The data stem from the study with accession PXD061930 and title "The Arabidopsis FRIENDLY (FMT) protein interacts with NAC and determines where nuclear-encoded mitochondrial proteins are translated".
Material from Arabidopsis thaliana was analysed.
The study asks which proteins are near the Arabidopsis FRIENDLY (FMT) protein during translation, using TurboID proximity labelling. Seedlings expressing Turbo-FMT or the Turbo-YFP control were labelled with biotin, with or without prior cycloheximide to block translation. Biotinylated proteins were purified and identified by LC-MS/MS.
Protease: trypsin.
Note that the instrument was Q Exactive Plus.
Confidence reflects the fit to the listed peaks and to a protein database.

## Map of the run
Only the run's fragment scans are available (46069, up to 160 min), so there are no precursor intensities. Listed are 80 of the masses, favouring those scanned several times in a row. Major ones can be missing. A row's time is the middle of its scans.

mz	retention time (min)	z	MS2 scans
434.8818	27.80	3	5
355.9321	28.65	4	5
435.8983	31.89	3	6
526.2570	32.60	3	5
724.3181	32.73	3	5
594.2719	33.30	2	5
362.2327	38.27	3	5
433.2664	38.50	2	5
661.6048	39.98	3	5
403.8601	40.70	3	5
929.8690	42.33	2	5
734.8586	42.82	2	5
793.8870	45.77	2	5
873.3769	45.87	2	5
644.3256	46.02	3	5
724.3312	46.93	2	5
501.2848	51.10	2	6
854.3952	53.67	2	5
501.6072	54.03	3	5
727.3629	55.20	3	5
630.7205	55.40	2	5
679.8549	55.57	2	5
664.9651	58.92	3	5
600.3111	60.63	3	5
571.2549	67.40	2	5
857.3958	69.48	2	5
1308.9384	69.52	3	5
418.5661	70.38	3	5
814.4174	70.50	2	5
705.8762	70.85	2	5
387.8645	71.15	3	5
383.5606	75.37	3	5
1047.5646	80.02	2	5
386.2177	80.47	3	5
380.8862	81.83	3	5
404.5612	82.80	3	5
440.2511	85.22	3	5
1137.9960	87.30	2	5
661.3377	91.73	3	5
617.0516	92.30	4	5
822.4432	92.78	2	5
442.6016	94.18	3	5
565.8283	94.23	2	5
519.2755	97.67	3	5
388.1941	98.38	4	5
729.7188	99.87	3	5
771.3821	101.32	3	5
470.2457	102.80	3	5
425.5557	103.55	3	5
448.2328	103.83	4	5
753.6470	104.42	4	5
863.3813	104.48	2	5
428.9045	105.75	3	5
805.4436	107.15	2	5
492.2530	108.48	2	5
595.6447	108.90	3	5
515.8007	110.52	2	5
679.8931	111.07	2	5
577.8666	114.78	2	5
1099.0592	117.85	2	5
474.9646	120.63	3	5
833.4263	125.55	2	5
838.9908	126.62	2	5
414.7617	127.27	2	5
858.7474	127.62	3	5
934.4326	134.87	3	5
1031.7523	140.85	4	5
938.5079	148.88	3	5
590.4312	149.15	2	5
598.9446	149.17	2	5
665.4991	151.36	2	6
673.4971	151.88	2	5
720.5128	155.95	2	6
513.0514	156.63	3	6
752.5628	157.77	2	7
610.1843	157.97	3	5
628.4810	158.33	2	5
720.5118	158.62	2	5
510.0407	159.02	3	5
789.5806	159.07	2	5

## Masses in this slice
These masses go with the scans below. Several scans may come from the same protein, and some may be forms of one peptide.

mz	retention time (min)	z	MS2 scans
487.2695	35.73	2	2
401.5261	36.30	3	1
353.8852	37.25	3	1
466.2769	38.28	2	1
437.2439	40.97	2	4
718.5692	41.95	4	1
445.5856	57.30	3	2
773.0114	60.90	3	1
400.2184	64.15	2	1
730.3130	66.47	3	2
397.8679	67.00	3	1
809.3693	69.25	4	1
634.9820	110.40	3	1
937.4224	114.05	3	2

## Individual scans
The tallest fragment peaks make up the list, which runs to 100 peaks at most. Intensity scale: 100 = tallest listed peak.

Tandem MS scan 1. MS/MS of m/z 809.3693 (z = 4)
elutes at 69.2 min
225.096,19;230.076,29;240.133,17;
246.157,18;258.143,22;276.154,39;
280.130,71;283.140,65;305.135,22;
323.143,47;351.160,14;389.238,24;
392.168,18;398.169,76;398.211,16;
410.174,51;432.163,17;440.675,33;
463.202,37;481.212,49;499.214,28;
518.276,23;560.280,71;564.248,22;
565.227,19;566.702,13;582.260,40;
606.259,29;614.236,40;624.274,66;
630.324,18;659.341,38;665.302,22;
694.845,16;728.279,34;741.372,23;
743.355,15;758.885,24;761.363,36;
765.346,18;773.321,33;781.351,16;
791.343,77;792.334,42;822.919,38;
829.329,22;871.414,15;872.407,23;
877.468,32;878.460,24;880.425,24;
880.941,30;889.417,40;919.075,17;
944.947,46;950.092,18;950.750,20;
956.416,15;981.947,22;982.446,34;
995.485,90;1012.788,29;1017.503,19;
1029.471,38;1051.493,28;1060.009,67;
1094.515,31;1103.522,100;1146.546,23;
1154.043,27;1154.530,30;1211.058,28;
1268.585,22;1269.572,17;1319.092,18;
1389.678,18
Best candidate: EAPANDTDNTSETEDQKELEKQNEEIEK [almost certain]
Protein: Protein REDUCED CHLOROPLAST COVERAGE 2 (REC2, F4JKH6)
Fragment ions: y18++ 1103.52, y16++ 995.49, b3-H2O 280.13, y17++ 1060.01, int(PAN) 283.14, y15++ 944.95, int(PANDTD) 614.24, y7 889.42, y2 276.15, y13++ 822.92, y6 761.36, y18-H2O++ 1094.52, y17-NH3++ 1051.49, int(PANDT) 499.21, y20++ 1211.06, y19++ 1154.04, y14++ 880.43, y3 389.24, y12++ 758.89, y7-NH3 872.41, y9 1146.55, y4 518.28, y2-H2O 258.14, y21++ 1268.59, y8 1017.50, y10++ 630.32, y22++ 1319.09, int(APA) 240.13, y11++ 694.85, y7-H2O 871.41, y6-H2O 743.36, b4-H2O 351.16

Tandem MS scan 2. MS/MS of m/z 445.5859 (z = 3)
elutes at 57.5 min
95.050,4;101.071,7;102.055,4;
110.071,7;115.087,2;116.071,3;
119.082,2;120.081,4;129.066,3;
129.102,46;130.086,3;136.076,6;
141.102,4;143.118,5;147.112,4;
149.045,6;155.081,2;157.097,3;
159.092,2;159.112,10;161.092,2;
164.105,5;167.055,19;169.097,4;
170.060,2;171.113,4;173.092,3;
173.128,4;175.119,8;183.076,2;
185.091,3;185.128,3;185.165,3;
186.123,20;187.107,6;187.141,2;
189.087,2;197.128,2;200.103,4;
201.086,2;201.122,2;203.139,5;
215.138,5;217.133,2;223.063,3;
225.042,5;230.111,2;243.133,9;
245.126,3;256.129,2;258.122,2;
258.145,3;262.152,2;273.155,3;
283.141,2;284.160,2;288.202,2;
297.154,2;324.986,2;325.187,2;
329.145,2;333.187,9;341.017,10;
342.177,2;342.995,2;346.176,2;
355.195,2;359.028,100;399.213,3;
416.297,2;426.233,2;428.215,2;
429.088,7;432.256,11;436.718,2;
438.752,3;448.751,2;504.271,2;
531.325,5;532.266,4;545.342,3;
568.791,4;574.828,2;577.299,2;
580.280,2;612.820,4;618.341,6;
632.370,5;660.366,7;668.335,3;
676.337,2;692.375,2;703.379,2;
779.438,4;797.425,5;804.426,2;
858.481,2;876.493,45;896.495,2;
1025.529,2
Best candidate: VSSGKPFTVVASR [almost certain]
Protein: Protein REDUCED CHLOROPLAST COVERAGE 2 (REC2, F4JKH6)
Fragment ions: y8 876.49, y4 432.26, a2 159.11, y3 333.19, y1 175.12, y12++ 618.34, b2 187.11, y5 531.33, y6 632.37, b2-H2O 169.10, y7 779.44, imm(F) 120.08, int(SGK) 273.16, y8++ 438.75, y2-NH3 245.13, b8 804.43, b3-H2O 256.13, y11++ 574.83, b7 703.38, y2 262.15, y8-H2O 858.48, int(PFT) 346.18
Likely interfering peptide: VASPAQAQEVHDELRK/4 at m/z 445.24, with y1 147.11, b2 171.11, b3 258.15, b4 355.20, y3 416.30, b5 426.23, y4 545.34, y5 660.37, y6 797.43, y7 896.50

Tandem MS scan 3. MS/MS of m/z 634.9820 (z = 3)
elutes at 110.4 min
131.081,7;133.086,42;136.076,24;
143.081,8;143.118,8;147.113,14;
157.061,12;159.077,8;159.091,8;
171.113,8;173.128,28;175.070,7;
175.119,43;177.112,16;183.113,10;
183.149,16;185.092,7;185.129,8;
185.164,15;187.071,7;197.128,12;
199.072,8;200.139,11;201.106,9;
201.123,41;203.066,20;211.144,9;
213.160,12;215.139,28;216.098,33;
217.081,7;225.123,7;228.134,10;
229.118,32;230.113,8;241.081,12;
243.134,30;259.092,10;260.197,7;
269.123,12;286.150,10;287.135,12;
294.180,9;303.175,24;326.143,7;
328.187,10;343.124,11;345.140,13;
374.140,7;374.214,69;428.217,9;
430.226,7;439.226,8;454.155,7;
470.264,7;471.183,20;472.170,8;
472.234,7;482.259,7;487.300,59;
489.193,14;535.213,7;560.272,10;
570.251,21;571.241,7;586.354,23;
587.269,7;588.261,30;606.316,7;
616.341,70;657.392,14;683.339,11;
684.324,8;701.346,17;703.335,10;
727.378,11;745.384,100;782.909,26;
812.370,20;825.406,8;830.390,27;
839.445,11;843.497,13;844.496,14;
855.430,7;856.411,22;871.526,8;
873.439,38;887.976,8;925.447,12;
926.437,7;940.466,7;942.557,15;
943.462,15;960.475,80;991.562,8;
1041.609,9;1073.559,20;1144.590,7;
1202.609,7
Best candidate: SDGTQVLEISQEELAQR [almost certain]
Protein: Protein REDUCED CHLOROPLAST COVERAGE 2 (REC2, F4JKH6)
Fragment ions: y6 745.38, y8 960.48, y5 616.34, y3 374.21, y4 487.30, y1 175.12, int(IS) 201.12, y7 873.44, int(SQ) 216.10, int(LE) 243.13, b6 588.26, int(IS-CO) 173.13, int(LE-CO) 215.14, b8 830.39, y2 303.18, y7-NH3 856.41, b6-H2O 570.25, b5-H2O 471.18, y9 1073.56, b2 203.07, b7 701.35, int(VL-CO) 185.16, b5 489.19, int(SQE) 345.14, int(EE-H2O) 241.08, int(GTQ) 287.14, int(GTQ-H2O) 269.12, int(VL) 213.16, int(QV-CO) 200.14, b4-H2O 343.12, y6-H2O 727.38, b7-H2O 683.34, int(IS-H2O) 183.11, int(EE) 259.09, y2-NH3 286.15, int(QV) 228.13, y7-H2O++ 428.22, b7-NH3 684.32, b5-NH3 472.17, int(LA) 185.13, int(TQ) 230.11, int(GT) 159.08, b6-NH3 571.24, int(GT-CO) 131.08, y10 1202.61, y7-H2O 855.43, a2 175.07, int(LE-H2O) 225.12, int(QVLE) 470.26

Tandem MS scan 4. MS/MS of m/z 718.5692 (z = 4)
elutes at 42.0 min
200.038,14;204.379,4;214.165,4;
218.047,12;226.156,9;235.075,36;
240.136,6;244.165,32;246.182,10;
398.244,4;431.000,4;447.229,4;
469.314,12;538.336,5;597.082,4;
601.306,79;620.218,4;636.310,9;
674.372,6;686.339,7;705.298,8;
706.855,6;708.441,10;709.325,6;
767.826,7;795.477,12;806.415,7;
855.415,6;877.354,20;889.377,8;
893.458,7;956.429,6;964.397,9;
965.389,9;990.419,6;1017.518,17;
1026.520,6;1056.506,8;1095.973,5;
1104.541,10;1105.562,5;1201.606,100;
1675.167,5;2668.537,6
Best candidate: KESGSTDGDSPTEKDAGDSNSGLS(ph)PKPK [highly likely]
Protein: Protein REDUCED CHLOROPLAST COVERAGE 2 (REC2, F4JKH6)
Fragment ions: y2 244.17, b9 877.35, y4 469.31, y8-H3PO4 795.48, y7-H3PO4 708.44, y5 636.31, y2-H2O 226.16, b10 964.40, b7 705.30, b18++ 889.38, y7 806.42, y8 893.46, b15++ 767.83, b2-H2O 240.14, y5-H3PO4 538.34, y8++ 447.23, y8-H3PO4++ 398.24

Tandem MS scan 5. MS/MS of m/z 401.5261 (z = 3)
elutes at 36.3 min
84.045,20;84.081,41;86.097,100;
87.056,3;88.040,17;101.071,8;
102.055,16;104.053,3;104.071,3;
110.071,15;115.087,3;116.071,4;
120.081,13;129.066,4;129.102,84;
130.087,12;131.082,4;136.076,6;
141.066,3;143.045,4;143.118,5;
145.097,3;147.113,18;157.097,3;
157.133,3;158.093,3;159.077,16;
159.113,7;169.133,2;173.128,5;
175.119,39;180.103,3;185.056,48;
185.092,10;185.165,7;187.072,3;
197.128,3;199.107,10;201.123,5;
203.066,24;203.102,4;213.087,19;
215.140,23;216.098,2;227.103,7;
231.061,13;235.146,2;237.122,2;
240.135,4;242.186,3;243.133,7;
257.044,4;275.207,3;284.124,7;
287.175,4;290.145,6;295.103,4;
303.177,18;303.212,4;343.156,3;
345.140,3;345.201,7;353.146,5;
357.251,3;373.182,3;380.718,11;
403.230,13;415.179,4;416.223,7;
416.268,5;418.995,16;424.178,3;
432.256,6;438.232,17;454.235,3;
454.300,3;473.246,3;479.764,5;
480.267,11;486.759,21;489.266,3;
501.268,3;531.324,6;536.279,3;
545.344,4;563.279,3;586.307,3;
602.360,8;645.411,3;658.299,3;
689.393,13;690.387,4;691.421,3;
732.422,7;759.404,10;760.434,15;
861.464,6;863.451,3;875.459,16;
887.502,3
Best candidate: DDPDASAKLDR [almost certain]
Protein: Protein REDUCED CHLOROPLAST COVERAGE 2 (REC2, F4JKH6)
Fragment ions: imm(L/I) 86.10, imm(K-NH3) 84.08, y1 175.12, a2 203.07, y9++ 486.76, y8++ 438.23, a1 88.04, y8 875.46, y7 760.43, b2 231.06, y3 403.23, y6 689.39, y7++ 380.72, y5 602.36, y6++ 345.20, int(PDA) 284.12, y2 290.15, y4 531.32, y1-NH3 158.09, int(DASA) 345.14

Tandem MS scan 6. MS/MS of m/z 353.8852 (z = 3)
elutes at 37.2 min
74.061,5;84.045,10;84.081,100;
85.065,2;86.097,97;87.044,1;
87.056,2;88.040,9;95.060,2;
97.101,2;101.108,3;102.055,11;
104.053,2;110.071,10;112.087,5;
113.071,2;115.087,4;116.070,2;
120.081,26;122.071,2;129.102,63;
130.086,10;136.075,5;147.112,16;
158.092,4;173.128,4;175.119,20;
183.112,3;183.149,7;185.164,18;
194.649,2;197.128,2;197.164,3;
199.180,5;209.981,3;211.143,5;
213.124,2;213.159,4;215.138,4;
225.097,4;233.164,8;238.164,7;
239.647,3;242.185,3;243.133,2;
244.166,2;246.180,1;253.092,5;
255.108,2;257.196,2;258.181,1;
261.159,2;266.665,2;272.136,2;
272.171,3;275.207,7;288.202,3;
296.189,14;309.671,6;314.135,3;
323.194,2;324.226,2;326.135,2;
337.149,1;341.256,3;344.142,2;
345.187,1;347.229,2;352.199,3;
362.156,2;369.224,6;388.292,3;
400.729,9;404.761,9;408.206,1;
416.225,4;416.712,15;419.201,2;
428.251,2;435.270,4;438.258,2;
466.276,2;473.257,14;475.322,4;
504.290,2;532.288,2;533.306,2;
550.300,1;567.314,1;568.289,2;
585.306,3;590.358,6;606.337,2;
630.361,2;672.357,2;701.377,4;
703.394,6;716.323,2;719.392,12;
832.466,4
Best candidate: KVIEDSLKK [almost certain]
Protein: Protein REDUCED CHLOROPLAST COVERAGE 2 (REC2, F4JKH6)
Fragment ions: imm(K-NH3) 84.08, imm(L/I) 86.10, y1-H2O 129.10, y1 147.11, y6 719.39, imm(E) 102.06, imm(E-H2O) 84.05, y1-NH3 130.09, imm(D) 88.04, y2 275.21, y4++ 238.16, b2-NH3 211.14, y1++ 74.06, y4 475.32, y7 832.47, y6-H2O 701.38, a1 101.11, b3 341.26, y3 388.29, y8++ 466.28, y2-H2O 257.20, b3-NH3 324.23, b5-NH3 568.29, y3++ 194.65, b6 672.36, b5-H2O 567.31, y2-NH3 258.18

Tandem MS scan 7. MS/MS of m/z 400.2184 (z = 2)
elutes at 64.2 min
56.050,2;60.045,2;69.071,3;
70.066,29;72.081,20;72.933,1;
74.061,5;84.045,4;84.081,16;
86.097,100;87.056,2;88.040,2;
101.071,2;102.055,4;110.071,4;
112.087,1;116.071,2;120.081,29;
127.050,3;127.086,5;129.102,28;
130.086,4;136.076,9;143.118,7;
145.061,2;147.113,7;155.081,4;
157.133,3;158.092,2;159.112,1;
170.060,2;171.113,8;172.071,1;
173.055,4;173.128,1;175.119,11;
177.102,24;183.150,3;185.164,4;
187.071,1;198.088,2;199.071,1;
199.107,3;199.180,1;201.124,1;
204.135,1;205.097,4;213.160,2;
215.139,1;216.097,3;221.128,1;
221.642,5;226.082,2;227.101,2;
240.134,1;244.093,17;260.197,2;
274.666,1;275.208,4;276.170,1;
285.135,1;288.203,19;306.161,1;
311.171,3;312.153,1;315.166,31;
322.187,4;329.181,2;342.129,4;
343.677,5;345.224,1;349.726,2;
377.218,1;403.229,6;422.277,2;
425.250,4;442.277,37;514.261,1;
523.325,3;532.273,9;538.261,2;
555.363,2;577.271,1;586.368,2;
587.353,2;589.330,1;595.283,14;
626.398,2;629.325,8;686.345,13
Best candidate: LGPEDLR [almost certain]
Protein: Protein REDUCED CHLOROPLAST COVERAGE 2 (REC2, F4JKH6)
Fragment ions: imm(L/I) 86.10, y5++ 315.17, imm(P) 70.07, y2 288.20, y6 686.35, y1 175.12, y4 532.27, y5 629.33, b2 171.11, a2 143.12, y3 403.23, y6++ 343.68, int(GP-CO) 127.09, imm(E-H2O) 84.05, int(GP) 155.08, imm(E) 102.06, int(PED) 342.13, int(PE-CO) 199.11, int(PE) 227.10, y1-NH3 158.09, imm(D) 88.04, imm(R-NH3) 112.09, y5-H2O++ 306.16, y4-H2O 514.26

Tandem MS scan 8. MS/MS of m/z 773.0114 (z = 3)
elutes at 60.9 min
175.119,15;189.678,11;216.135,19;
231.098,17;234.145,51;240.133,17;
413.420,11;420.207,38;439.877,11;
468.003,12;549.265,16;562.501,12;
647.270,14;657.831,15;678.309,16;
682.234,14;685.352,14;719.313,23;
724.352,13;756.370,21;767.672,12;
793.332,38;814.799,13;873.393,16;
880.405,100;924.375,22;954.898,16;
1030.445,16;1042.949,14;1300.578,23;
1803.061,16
Best candidate: KEGQELAGEDENHPFTDGESK [highly likely]
Protein: ENTH/VHS family protein (F12A12.60, Q9SNC4)
Fragment ions: y8 880.41, y2 234.15, y4 420.21, b13++ 719.31, b12 1300.58, y2-H2O 216.14, b2-H2O 240.13, y16++ 873.39, y19++ 1030.45, b6 685.35, int(PFTDGE) 647.27

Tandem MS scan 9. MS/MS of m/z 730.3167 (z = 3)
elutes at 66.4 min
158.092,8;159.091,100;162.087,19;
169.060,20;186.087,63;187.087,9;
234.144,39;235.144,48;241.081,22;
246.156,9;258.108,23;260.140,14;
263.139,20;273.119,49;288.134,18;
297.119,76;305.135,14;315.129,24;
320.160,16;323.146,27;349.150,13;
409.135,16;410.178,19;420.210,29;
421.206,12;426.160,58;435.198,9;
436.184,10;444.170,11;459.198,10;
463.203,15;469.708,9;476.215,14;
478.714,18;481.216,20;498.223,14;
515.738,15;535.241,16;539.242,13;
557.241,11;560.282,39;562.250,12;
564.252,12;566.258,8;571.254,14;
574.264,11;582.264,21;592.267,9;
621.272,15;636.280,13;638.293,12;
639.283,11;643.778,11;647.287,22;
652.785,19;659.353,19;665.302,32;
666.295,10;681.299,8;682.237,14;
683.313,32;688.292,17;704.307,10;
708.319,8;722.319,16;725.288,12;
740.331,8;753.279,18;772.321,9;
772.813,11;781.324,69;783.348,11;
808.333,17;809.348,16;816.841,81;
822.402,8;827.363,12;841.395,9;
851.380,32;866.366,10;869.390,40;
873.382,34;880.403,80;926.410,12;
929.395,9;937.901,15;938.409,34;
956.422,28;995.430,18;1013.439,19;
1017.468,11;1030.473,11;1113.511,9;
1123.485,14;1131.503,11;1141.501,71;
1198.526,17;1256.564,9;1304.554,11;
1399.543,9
Compared with scan 8, this peptide measures about 128.08 Da lighter. The peaks in common include scan 8's y2, y4, y8 and y16++.
Best candidate: EGQELAGEDENHPFTDGESK [almost certain]
Protein: ENTH/VHS family protein (F12A12.60, Q9SNC4)
Fragment ions: y15++ 816.84, y8 880.40, b3-H2O 297.12, y14++ 781.32, b4-H2O 426.16, y2 234.14, y16++ 873.38, y4 420.21, b3 315.13, int(AGE) 258.11, b2-H2O 169.06, y15-NH3++ 808.33, y12++ 688.29, y5 535.24, y17++ 937.90, b5-H2O 539.24, y6 636.28, y7 783.35, y9 1017.47, y10-H2O++ 557.24, b4 444.17, y14-NH3++ 772.81, y10 1131.50, b9 929.40, y10-H2O 1113.51, y14-H2O++ 772.32, y10++ 566.26

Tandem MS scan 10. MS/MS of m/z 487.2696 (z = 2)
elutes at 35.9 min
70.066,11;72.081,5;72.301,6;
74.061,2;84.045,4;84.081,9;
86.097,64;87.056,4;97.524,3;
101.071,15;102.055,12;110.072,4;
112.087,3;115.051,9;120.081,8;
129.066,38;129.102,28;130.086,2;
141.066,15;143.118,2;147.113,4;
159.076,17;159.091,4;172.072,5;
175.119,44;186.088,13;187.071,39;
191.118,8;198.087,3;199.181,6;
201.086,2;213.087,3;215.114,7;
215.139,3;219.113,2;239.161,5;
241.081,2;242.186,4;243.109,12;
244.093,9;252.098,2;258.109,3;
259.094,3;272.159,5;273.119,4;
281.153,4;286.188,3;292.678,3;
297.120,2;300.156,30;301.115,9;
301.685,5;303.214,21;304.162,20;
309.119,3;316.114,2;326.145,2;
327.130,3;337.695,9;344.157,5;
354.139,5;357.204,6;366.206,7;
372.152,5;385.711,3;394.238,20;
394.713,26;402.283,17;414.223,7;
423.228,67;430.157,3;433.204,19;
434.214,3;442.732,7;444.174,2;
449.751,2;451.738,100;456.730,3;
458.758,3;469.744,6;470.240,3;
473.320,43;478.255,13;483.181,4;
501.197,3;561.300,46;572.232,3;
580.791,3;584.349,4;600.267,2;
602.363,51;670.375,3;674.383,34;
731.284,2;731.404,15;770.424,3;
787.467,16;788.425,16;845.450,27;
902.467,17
Best candidate: GELLKEER [almost certain]
Protein: ENTH/VHS family protein (F12A12.60, Q9SNC4)
Fragment ions: imm(L/I) 86.10, y4 561.30, y1 175.12, b2 187.07, y5 674.38, b3 300.16, y2 304.16, y6++ 394.24, y3 433.20, a2 159.08, y6 787.47, imm(E) 102.06, imm(K-NH3) 84.08, y5++ 337.70, a3 272.16, y4++ 281.15, imm(E-H2O) 84.05, b6 670.38, y7++ 458.76, imm(R-NH3) 112.09, y7-H2O++ 449.75

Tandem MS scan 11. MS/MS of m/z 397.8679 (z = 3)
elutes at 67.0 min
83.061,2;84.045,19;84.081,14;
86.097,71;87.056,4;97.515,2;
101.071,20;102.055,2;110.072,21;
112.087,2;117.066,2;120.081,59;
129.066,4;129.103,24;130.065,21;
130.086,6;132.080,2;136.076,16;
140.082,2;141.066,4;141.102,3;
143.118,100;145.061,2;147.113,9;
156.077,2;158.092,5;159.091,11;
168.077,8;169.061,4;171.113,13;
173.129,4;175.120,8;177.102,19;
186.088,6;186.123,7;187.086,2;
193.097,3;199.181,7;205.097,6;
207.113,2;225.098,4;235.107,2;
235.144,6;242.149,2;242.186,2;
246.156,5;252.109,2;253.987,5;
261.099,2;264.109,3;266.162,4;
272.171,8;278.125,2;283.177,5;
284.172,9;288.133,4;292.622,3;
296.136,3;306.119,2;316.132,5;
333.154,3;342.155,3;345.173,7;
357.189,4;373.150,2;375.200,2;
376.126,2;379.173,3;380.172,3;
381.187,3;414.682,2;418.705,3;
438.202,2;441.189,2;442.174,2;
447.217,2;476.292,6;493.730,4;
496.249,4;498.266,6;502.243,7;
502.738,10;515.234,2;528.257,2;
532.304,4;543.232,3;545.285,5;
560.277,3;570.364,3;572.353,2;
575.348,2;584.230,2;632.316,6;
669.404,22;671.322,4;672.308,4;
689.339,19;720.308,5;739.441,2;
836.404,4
Best candidate: GIQGFGSFNHK [almost certain]
Protein: ENTH/VHS family protein (F12A12.60, Q9SNC4)
Fragment ions: a2 143.12, imm(L/I) 86.10, imm(F) 120.08, y1-H2O 129.10, imm(H) 110.07, imm(Q) 101.07, imm(Q-NH3) 84.05, y6 689.34, int(GF-CO) 177.10, imm(K-NH3) 84.08, b2 171.11, y9-NH3++ 502.74, y2 284.17, y1 147.11, y9-H2O++ 502.24, y6++ 345.17, int(QG) 186.09, y1-NH3 130.09, int(GF) 205.10, y5 632.32, y4 545.29, int(QG-CO) 158.09, y6-NH3 672.31, y2-H2O 266.16, imm(N) 87.06, y7 836.40, y6-H2O 671.32, y7++ 418.71, int(QGF) 333.15, b6 560.28, y3-NH3 381.19, int(GS) 145.06, int(GS-CO) 117.07, int(SF-CO) 207.11, y8++ 447.22, y4-NH3 528.26, int(NH) 252.11, int(IQ) 242.15, int(SF) 235.11

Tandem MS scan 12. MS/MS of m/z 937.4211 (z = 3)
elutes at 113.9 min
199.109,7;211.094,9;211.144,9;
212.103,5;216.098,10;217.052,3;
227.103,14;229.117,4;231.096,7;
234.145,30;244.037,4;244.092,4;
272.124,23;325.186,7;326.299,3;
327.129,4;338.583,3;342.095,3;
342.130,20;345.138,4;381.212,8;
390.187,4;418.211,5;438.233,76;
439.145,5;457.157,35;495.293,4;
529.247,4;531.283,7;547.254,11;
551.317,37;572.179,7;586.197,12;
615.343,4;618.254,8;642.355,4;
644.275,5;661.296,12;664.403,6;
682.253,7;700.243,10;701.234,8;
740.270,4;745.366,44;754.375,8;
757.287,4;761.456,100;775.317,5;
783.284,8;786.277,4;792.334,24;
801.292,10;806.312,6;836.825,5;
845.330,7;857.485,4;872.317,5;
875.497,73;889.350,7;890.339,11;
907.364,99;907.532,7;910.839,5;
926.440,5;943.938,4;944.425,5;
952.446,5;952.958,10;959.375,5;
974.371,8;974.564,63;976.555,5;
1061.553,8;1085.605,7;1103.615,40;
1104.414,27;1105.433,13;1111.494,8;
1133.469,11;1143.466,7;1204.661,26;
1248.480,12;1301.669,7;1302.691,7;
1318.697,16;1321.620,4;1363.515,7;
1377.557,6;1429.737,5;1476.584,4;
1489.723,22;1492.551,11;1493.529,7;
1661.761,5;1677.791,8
Best candidate: TGMKENMDPEDDENTEVNPLLGFSK [almost certain]
Protein: ENTH/VHS family protein (F12A12.60, Q9SNC4)
Fragment ions: y7 761.46, b8 907.36, y4 438.23, y8 875.50, y9 974.56, y10 1103.62, y5 551.32, int(DPED) 457.16, y2 234.15, y11 1204.66, b7 792.33, int(DPE) 342.13, y12 1318.70, int(PE) 227.10, int(PEDDE) 586.20, b6 661.30, b11 1248.48, b8-NH3 890.34, b5 547.25, b13 1492.55, int(PEDDEN) 700.24, int(NT) 216.10, int(PL) 211.14, y3 381.21, y15 1677.79, b12 1363.52, b12++ 682.25, y12-NH3 1301.67, int(PE-CO) 199.11, y10-H2O 1085.61, int(TE) 231.10, b8-H2O 889.35, int(NPL) 325.19, y6 664.40, b6-NH3 644.28, y13-H2O 1429.74, b4 418.21, b7-NH3 775.32, y17++ 952.45, b17-H2O++ 959.38, int(NP) 212.10, y17-NH3++ 943.94, int(ENT-H2O) 327.13, b5-H2O 529.25, int(ENT) 345.14, int(EN) 244.09, y8-H2O 857.49, int(EV) 229.12

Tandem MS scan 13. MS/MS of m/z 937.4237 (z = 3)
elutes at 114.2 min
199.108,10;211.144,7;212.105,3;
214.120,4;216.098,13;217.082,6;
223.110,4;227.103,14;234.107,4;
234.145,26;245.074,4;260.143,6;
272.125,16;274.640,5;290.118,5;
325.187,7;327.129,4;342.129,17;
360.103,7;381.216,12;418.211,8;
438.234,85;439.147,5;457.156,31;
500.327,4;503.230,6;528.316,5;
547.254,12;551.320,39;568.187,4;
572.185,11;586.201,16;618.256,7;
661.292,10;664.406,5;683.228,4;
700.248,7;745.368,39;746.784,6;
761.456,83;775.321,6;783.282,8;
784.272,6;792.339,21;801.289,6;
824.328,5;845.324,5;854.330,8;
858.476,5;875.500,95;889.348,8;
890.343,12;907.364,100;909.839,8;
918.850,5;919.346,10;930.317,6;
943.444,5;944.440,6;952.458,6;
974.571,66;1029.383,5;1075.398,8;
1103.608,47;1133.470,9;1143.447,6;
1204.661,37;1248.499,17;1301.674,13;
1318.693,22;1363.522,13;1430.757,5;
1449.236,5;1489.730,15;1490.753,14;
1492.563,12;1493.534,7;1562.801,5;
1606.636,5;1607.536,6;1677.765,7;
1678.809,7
Same precursor as scan 12 and at about the same time. The peaks in common include scan 12's y6, y7, y8, y9, y10, y11, y12 and y17++.
Best candidate: TGMKENMDPEDDENTEVNPLLGFSK [almost certain]
Protein: ENTH/VHS family protein (F12A12.60, Q9SNC4)
Fragment ions: b8 907.36, y8 875.50, y4 438.23, y7 761.46, y9 974.57, y10 1103.61, y5 551.32, y11 1204.66, int(DPED) 457.16, y2 234.15, y12 1318.69, b7 792.34, b11 1248.50, int(DPE) 342.13, int(PEDDE) 586.20, int(PE) 227.10, int(NT) 216.10, y12-NH3 1301.67, b12 1363.52, b5 547.25, b13 1492.56, b8-NH3 890.34, y3 381.22, int(PE-CO) 199.11, b16++ isotope 919.35, b6 661.29, b10 1133.47, b15++ 854.33, b4 418.21, b8-H2O 889.35, b16-H2O++ 909.84, int(NPL) 325.19, int(EDD) 360.10, int(PL) 211.14, int(PEDDEN) 700.25, int(MK) 260.14, y17++ 952.46, b7-NH3 775.32, b13++ 746.78, int(MKEN) 503.23, y8-NH3 858.48, b16++ 918.85, b3 290.12, y17-H2O++ 943.44, y6 664.41, b15-H2O++ 845.32, int(PLLGF) 528.32, int(VN) 214.12, int(NP) 212.11

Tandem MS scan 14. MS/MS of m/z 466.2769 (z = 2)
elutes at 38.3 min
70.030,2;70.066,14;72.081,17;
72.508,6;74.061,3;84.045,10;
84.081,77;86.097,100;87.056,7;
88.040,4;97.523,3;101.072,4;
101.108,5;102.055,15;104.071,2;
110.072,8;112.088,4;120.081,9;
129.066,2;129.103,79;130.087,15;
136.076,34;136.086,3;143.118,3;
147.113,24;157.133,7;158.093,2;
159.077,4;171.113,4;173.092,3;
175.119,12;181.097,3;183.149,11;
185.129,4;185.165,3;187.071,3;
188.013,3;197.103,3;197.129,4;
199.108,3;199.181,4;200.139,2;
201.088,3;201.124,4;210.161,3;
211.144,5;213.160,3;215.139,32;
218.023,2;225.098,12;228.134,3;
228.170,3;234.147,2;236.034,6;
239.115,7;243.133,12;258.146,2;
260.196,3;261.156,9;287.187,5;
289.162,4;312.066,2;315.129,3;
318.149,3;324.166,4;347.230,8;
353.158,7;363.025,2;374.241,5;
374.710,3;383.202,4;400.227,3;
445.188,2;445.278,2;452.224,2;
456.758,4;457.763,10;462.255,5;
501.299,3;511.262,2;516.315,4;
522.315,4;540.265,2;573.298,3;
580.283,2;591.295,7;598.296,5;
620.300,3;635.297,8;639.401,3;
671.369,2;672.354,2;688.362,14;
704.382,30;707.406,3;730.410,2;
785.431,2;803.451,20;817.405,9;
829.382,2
Compared with scan 6, the neutral mass is about 128.09 Da lighter. Recurring here: that scan's b6 and y1. Shifted by that mass: scan 6's y3 to 260.20 (y2 here), y4 to 347.23 (y3 here), y6 to 591.30 (y5 here), y7 to 704.38 (y6 here).
Best candidate: KVIEDSLK [almost certain]
Protein: Protein REDUCED CHLOROPLAST COVERAGE 2 (REC2, F4JKH6)
Fragment ions: imm(L/I) 86.10, y1-H2O 129.10, imm(K-NH3) 84.08, y6 704.38, y1 147.11, y7 803.45, imm(V) 72.08, imm(E) 102.06, y1-NH3 130.09, parent-NH3++ 457.76, imm(E-H2O) 84.05, y3 347.23, y5 591.30, a1 101.11, b2-NH3 211.14, y4 462.26, imm(D) 88.04, y2 260.20, b2 228.17, b2-H2O 210.16, b6 672.35, b7 785.43

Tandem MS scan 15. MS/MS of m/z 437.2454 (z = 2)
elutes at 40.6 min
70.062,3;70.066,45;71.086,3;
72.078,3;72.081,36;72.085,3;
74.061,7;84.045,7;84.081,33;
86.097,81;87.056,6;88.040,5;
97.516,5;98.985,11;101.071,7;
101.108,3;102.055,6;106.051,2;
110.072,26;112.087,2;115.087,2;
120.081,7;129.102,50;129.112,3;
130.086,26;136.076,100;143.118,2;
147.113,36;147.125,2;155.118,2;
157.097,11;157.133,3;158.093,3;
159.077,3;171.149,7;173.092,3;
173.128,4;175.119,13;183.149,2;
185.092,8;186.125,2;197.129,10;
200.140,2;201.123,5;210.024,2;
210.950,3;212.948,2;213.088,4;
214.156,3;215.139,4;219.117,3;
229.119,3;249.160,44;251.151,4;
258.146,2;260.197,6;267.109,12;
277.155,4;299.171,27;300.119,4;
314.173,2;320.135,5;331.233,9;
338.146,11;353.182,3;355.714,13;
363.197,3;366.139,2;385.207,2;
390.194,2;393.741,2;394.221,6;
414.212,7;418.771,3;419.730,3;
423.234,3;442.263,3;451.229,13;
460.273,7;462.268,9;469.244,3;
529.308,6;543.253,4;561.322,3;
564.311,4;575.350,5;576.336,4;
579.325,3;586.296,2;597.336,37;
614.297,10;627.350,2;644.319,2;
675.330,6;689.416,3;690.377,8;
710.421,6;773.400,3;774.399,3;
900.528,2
Best candidate: YLHEALK [almost certain]
Protein: Protein REDUCED CHLOROPLAST COVERAGE 2 (REC2, F4JKH6) (or a close relative)
Fragment ions: imm(Y) 136.08, imm(L/I) 86.10, y1-H2O 129.10, a2 249.16, y5 597.34, y1 147.11, imm(K-NH3) 84.08, y5++ 299.17, imm(H) 110.07, y1-NH3 130.09, y6++ 355.71, int(LHEA) 451.23, int(HE) 267.11, int(HEA) 338.15, b5 614.30, y3 331.23, y4 460.27, b3 414.21, imm(E-H2O) 84.05, imm(E) 102.06, y6 710.42, y2 260.20, int(HEA-H2O) 320.14, b4 543.25, b2 277.16, int(LH) 251.15, y5-H2O 579.33, imm(K) 101.11, y4-H2O 442.26, int(EAL) 314.17, a5 586.30

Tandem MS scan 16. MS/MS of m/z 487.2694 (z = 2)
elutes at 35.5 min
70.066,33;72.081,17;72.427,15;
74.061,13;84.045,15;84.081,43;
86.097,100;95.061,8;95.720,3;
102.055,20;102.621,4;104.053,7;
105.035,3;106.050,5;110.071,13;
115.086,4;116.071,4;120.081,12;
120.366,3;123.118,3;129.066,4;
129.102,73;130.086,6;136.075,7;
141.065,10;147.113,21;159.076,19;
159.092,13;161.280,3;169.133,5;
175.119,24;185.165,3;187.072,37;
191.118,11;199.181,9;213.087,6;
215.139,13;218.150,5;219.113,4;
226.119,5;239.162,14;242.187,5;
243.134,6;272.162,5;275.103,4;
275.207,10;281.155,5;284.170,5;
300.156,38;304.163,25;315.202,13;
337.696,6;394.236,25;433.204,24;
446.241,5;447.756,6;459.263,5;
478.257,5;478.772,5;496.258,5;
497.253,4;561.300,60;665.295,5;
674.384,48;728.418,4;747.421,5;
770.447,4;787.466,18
The same precursor as scan 10 and at about the same time. Recurring here: that scan's y2, y3, y4, y4++, y5, y5++, y6 and y6++.
Best candidate: GELLKEER [almost certain]
Protein: ENTH/VHS family protein (F12A12.60, Q9SNC4)
Fragment ions: imm(L/I) 86.10, y4 561.30, y5 674.38, imm(K-NH3) 84.08, b3 300.16, b2 187.07, y6++ 394.24, y2 304.16, y1 175.12, y3 433.20, imm(E) 102.06, a2 159.08, y6 787.47, imm(E-H2O) 84.05, int(EL-CO) 215.14, y5++ 337.70, int(EL) 243.13, y4++ 281.16, int(LK) 242.19, a3 272.16, y6-NH3 770.45

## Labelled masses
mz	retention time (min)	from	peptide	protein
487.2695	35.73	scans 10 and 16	GELLKEER	F12A12.60
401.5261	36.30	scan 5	DDPDASAKLDR	REC2
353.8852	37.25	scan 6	KVIEDSLKK	REC2
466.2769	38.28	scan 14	KVIEDSLK	REC2
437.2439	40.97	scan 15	YLHEALK	REC2 (or a close relative)
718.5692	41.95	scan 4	KESGSTDGDSPTEKDAGDSNSGLS(ph)PKPK	REC2
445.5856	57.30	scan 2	VSSGKPFTVVASR	REC2
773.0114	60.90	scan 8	KEGQELAGEDENHPFTDGESK	F12A12.60
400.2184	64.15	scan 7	LGPEDLR	REC2
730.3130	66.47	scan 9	EGQELAGEDENHPFTDGESK	F12A12.60
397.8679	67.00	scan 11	GIQGFGSFNHK	F12A12.60
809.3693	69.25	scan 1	EAPANDTDNTSETEDQKELEKQNEEIEK	REC2
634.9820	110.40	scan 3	SDGTQVLEISQEELAQR	REC2
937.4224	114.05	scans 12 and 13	TGMKENMDPEDDENTEVNPLLGFSK	F12A12.60

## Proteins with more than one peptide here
- Scans 1, 2, 3, 4, 5, 6, 7, 14 and 15: 9 peptides of Protein REDUCED CHLOROPLAST COVERAGE 2 (REC2, F4JKH6). These scans cover residues 142-169, 242-254, 429-439, 441-457, 560-568, 643-670, 1040-1046 and 1094-1100 of its 1819 residues. 1 of the peptides could also come from a close relative.
- Scans 8, 9, 10, 11, 12, 13 and 16: 5 peptides of ENTH/VHS family protein (F12A12.60, Q9SNC4). These scans cover residues 164-171, 180-190 and 251-296 of its 307 residues.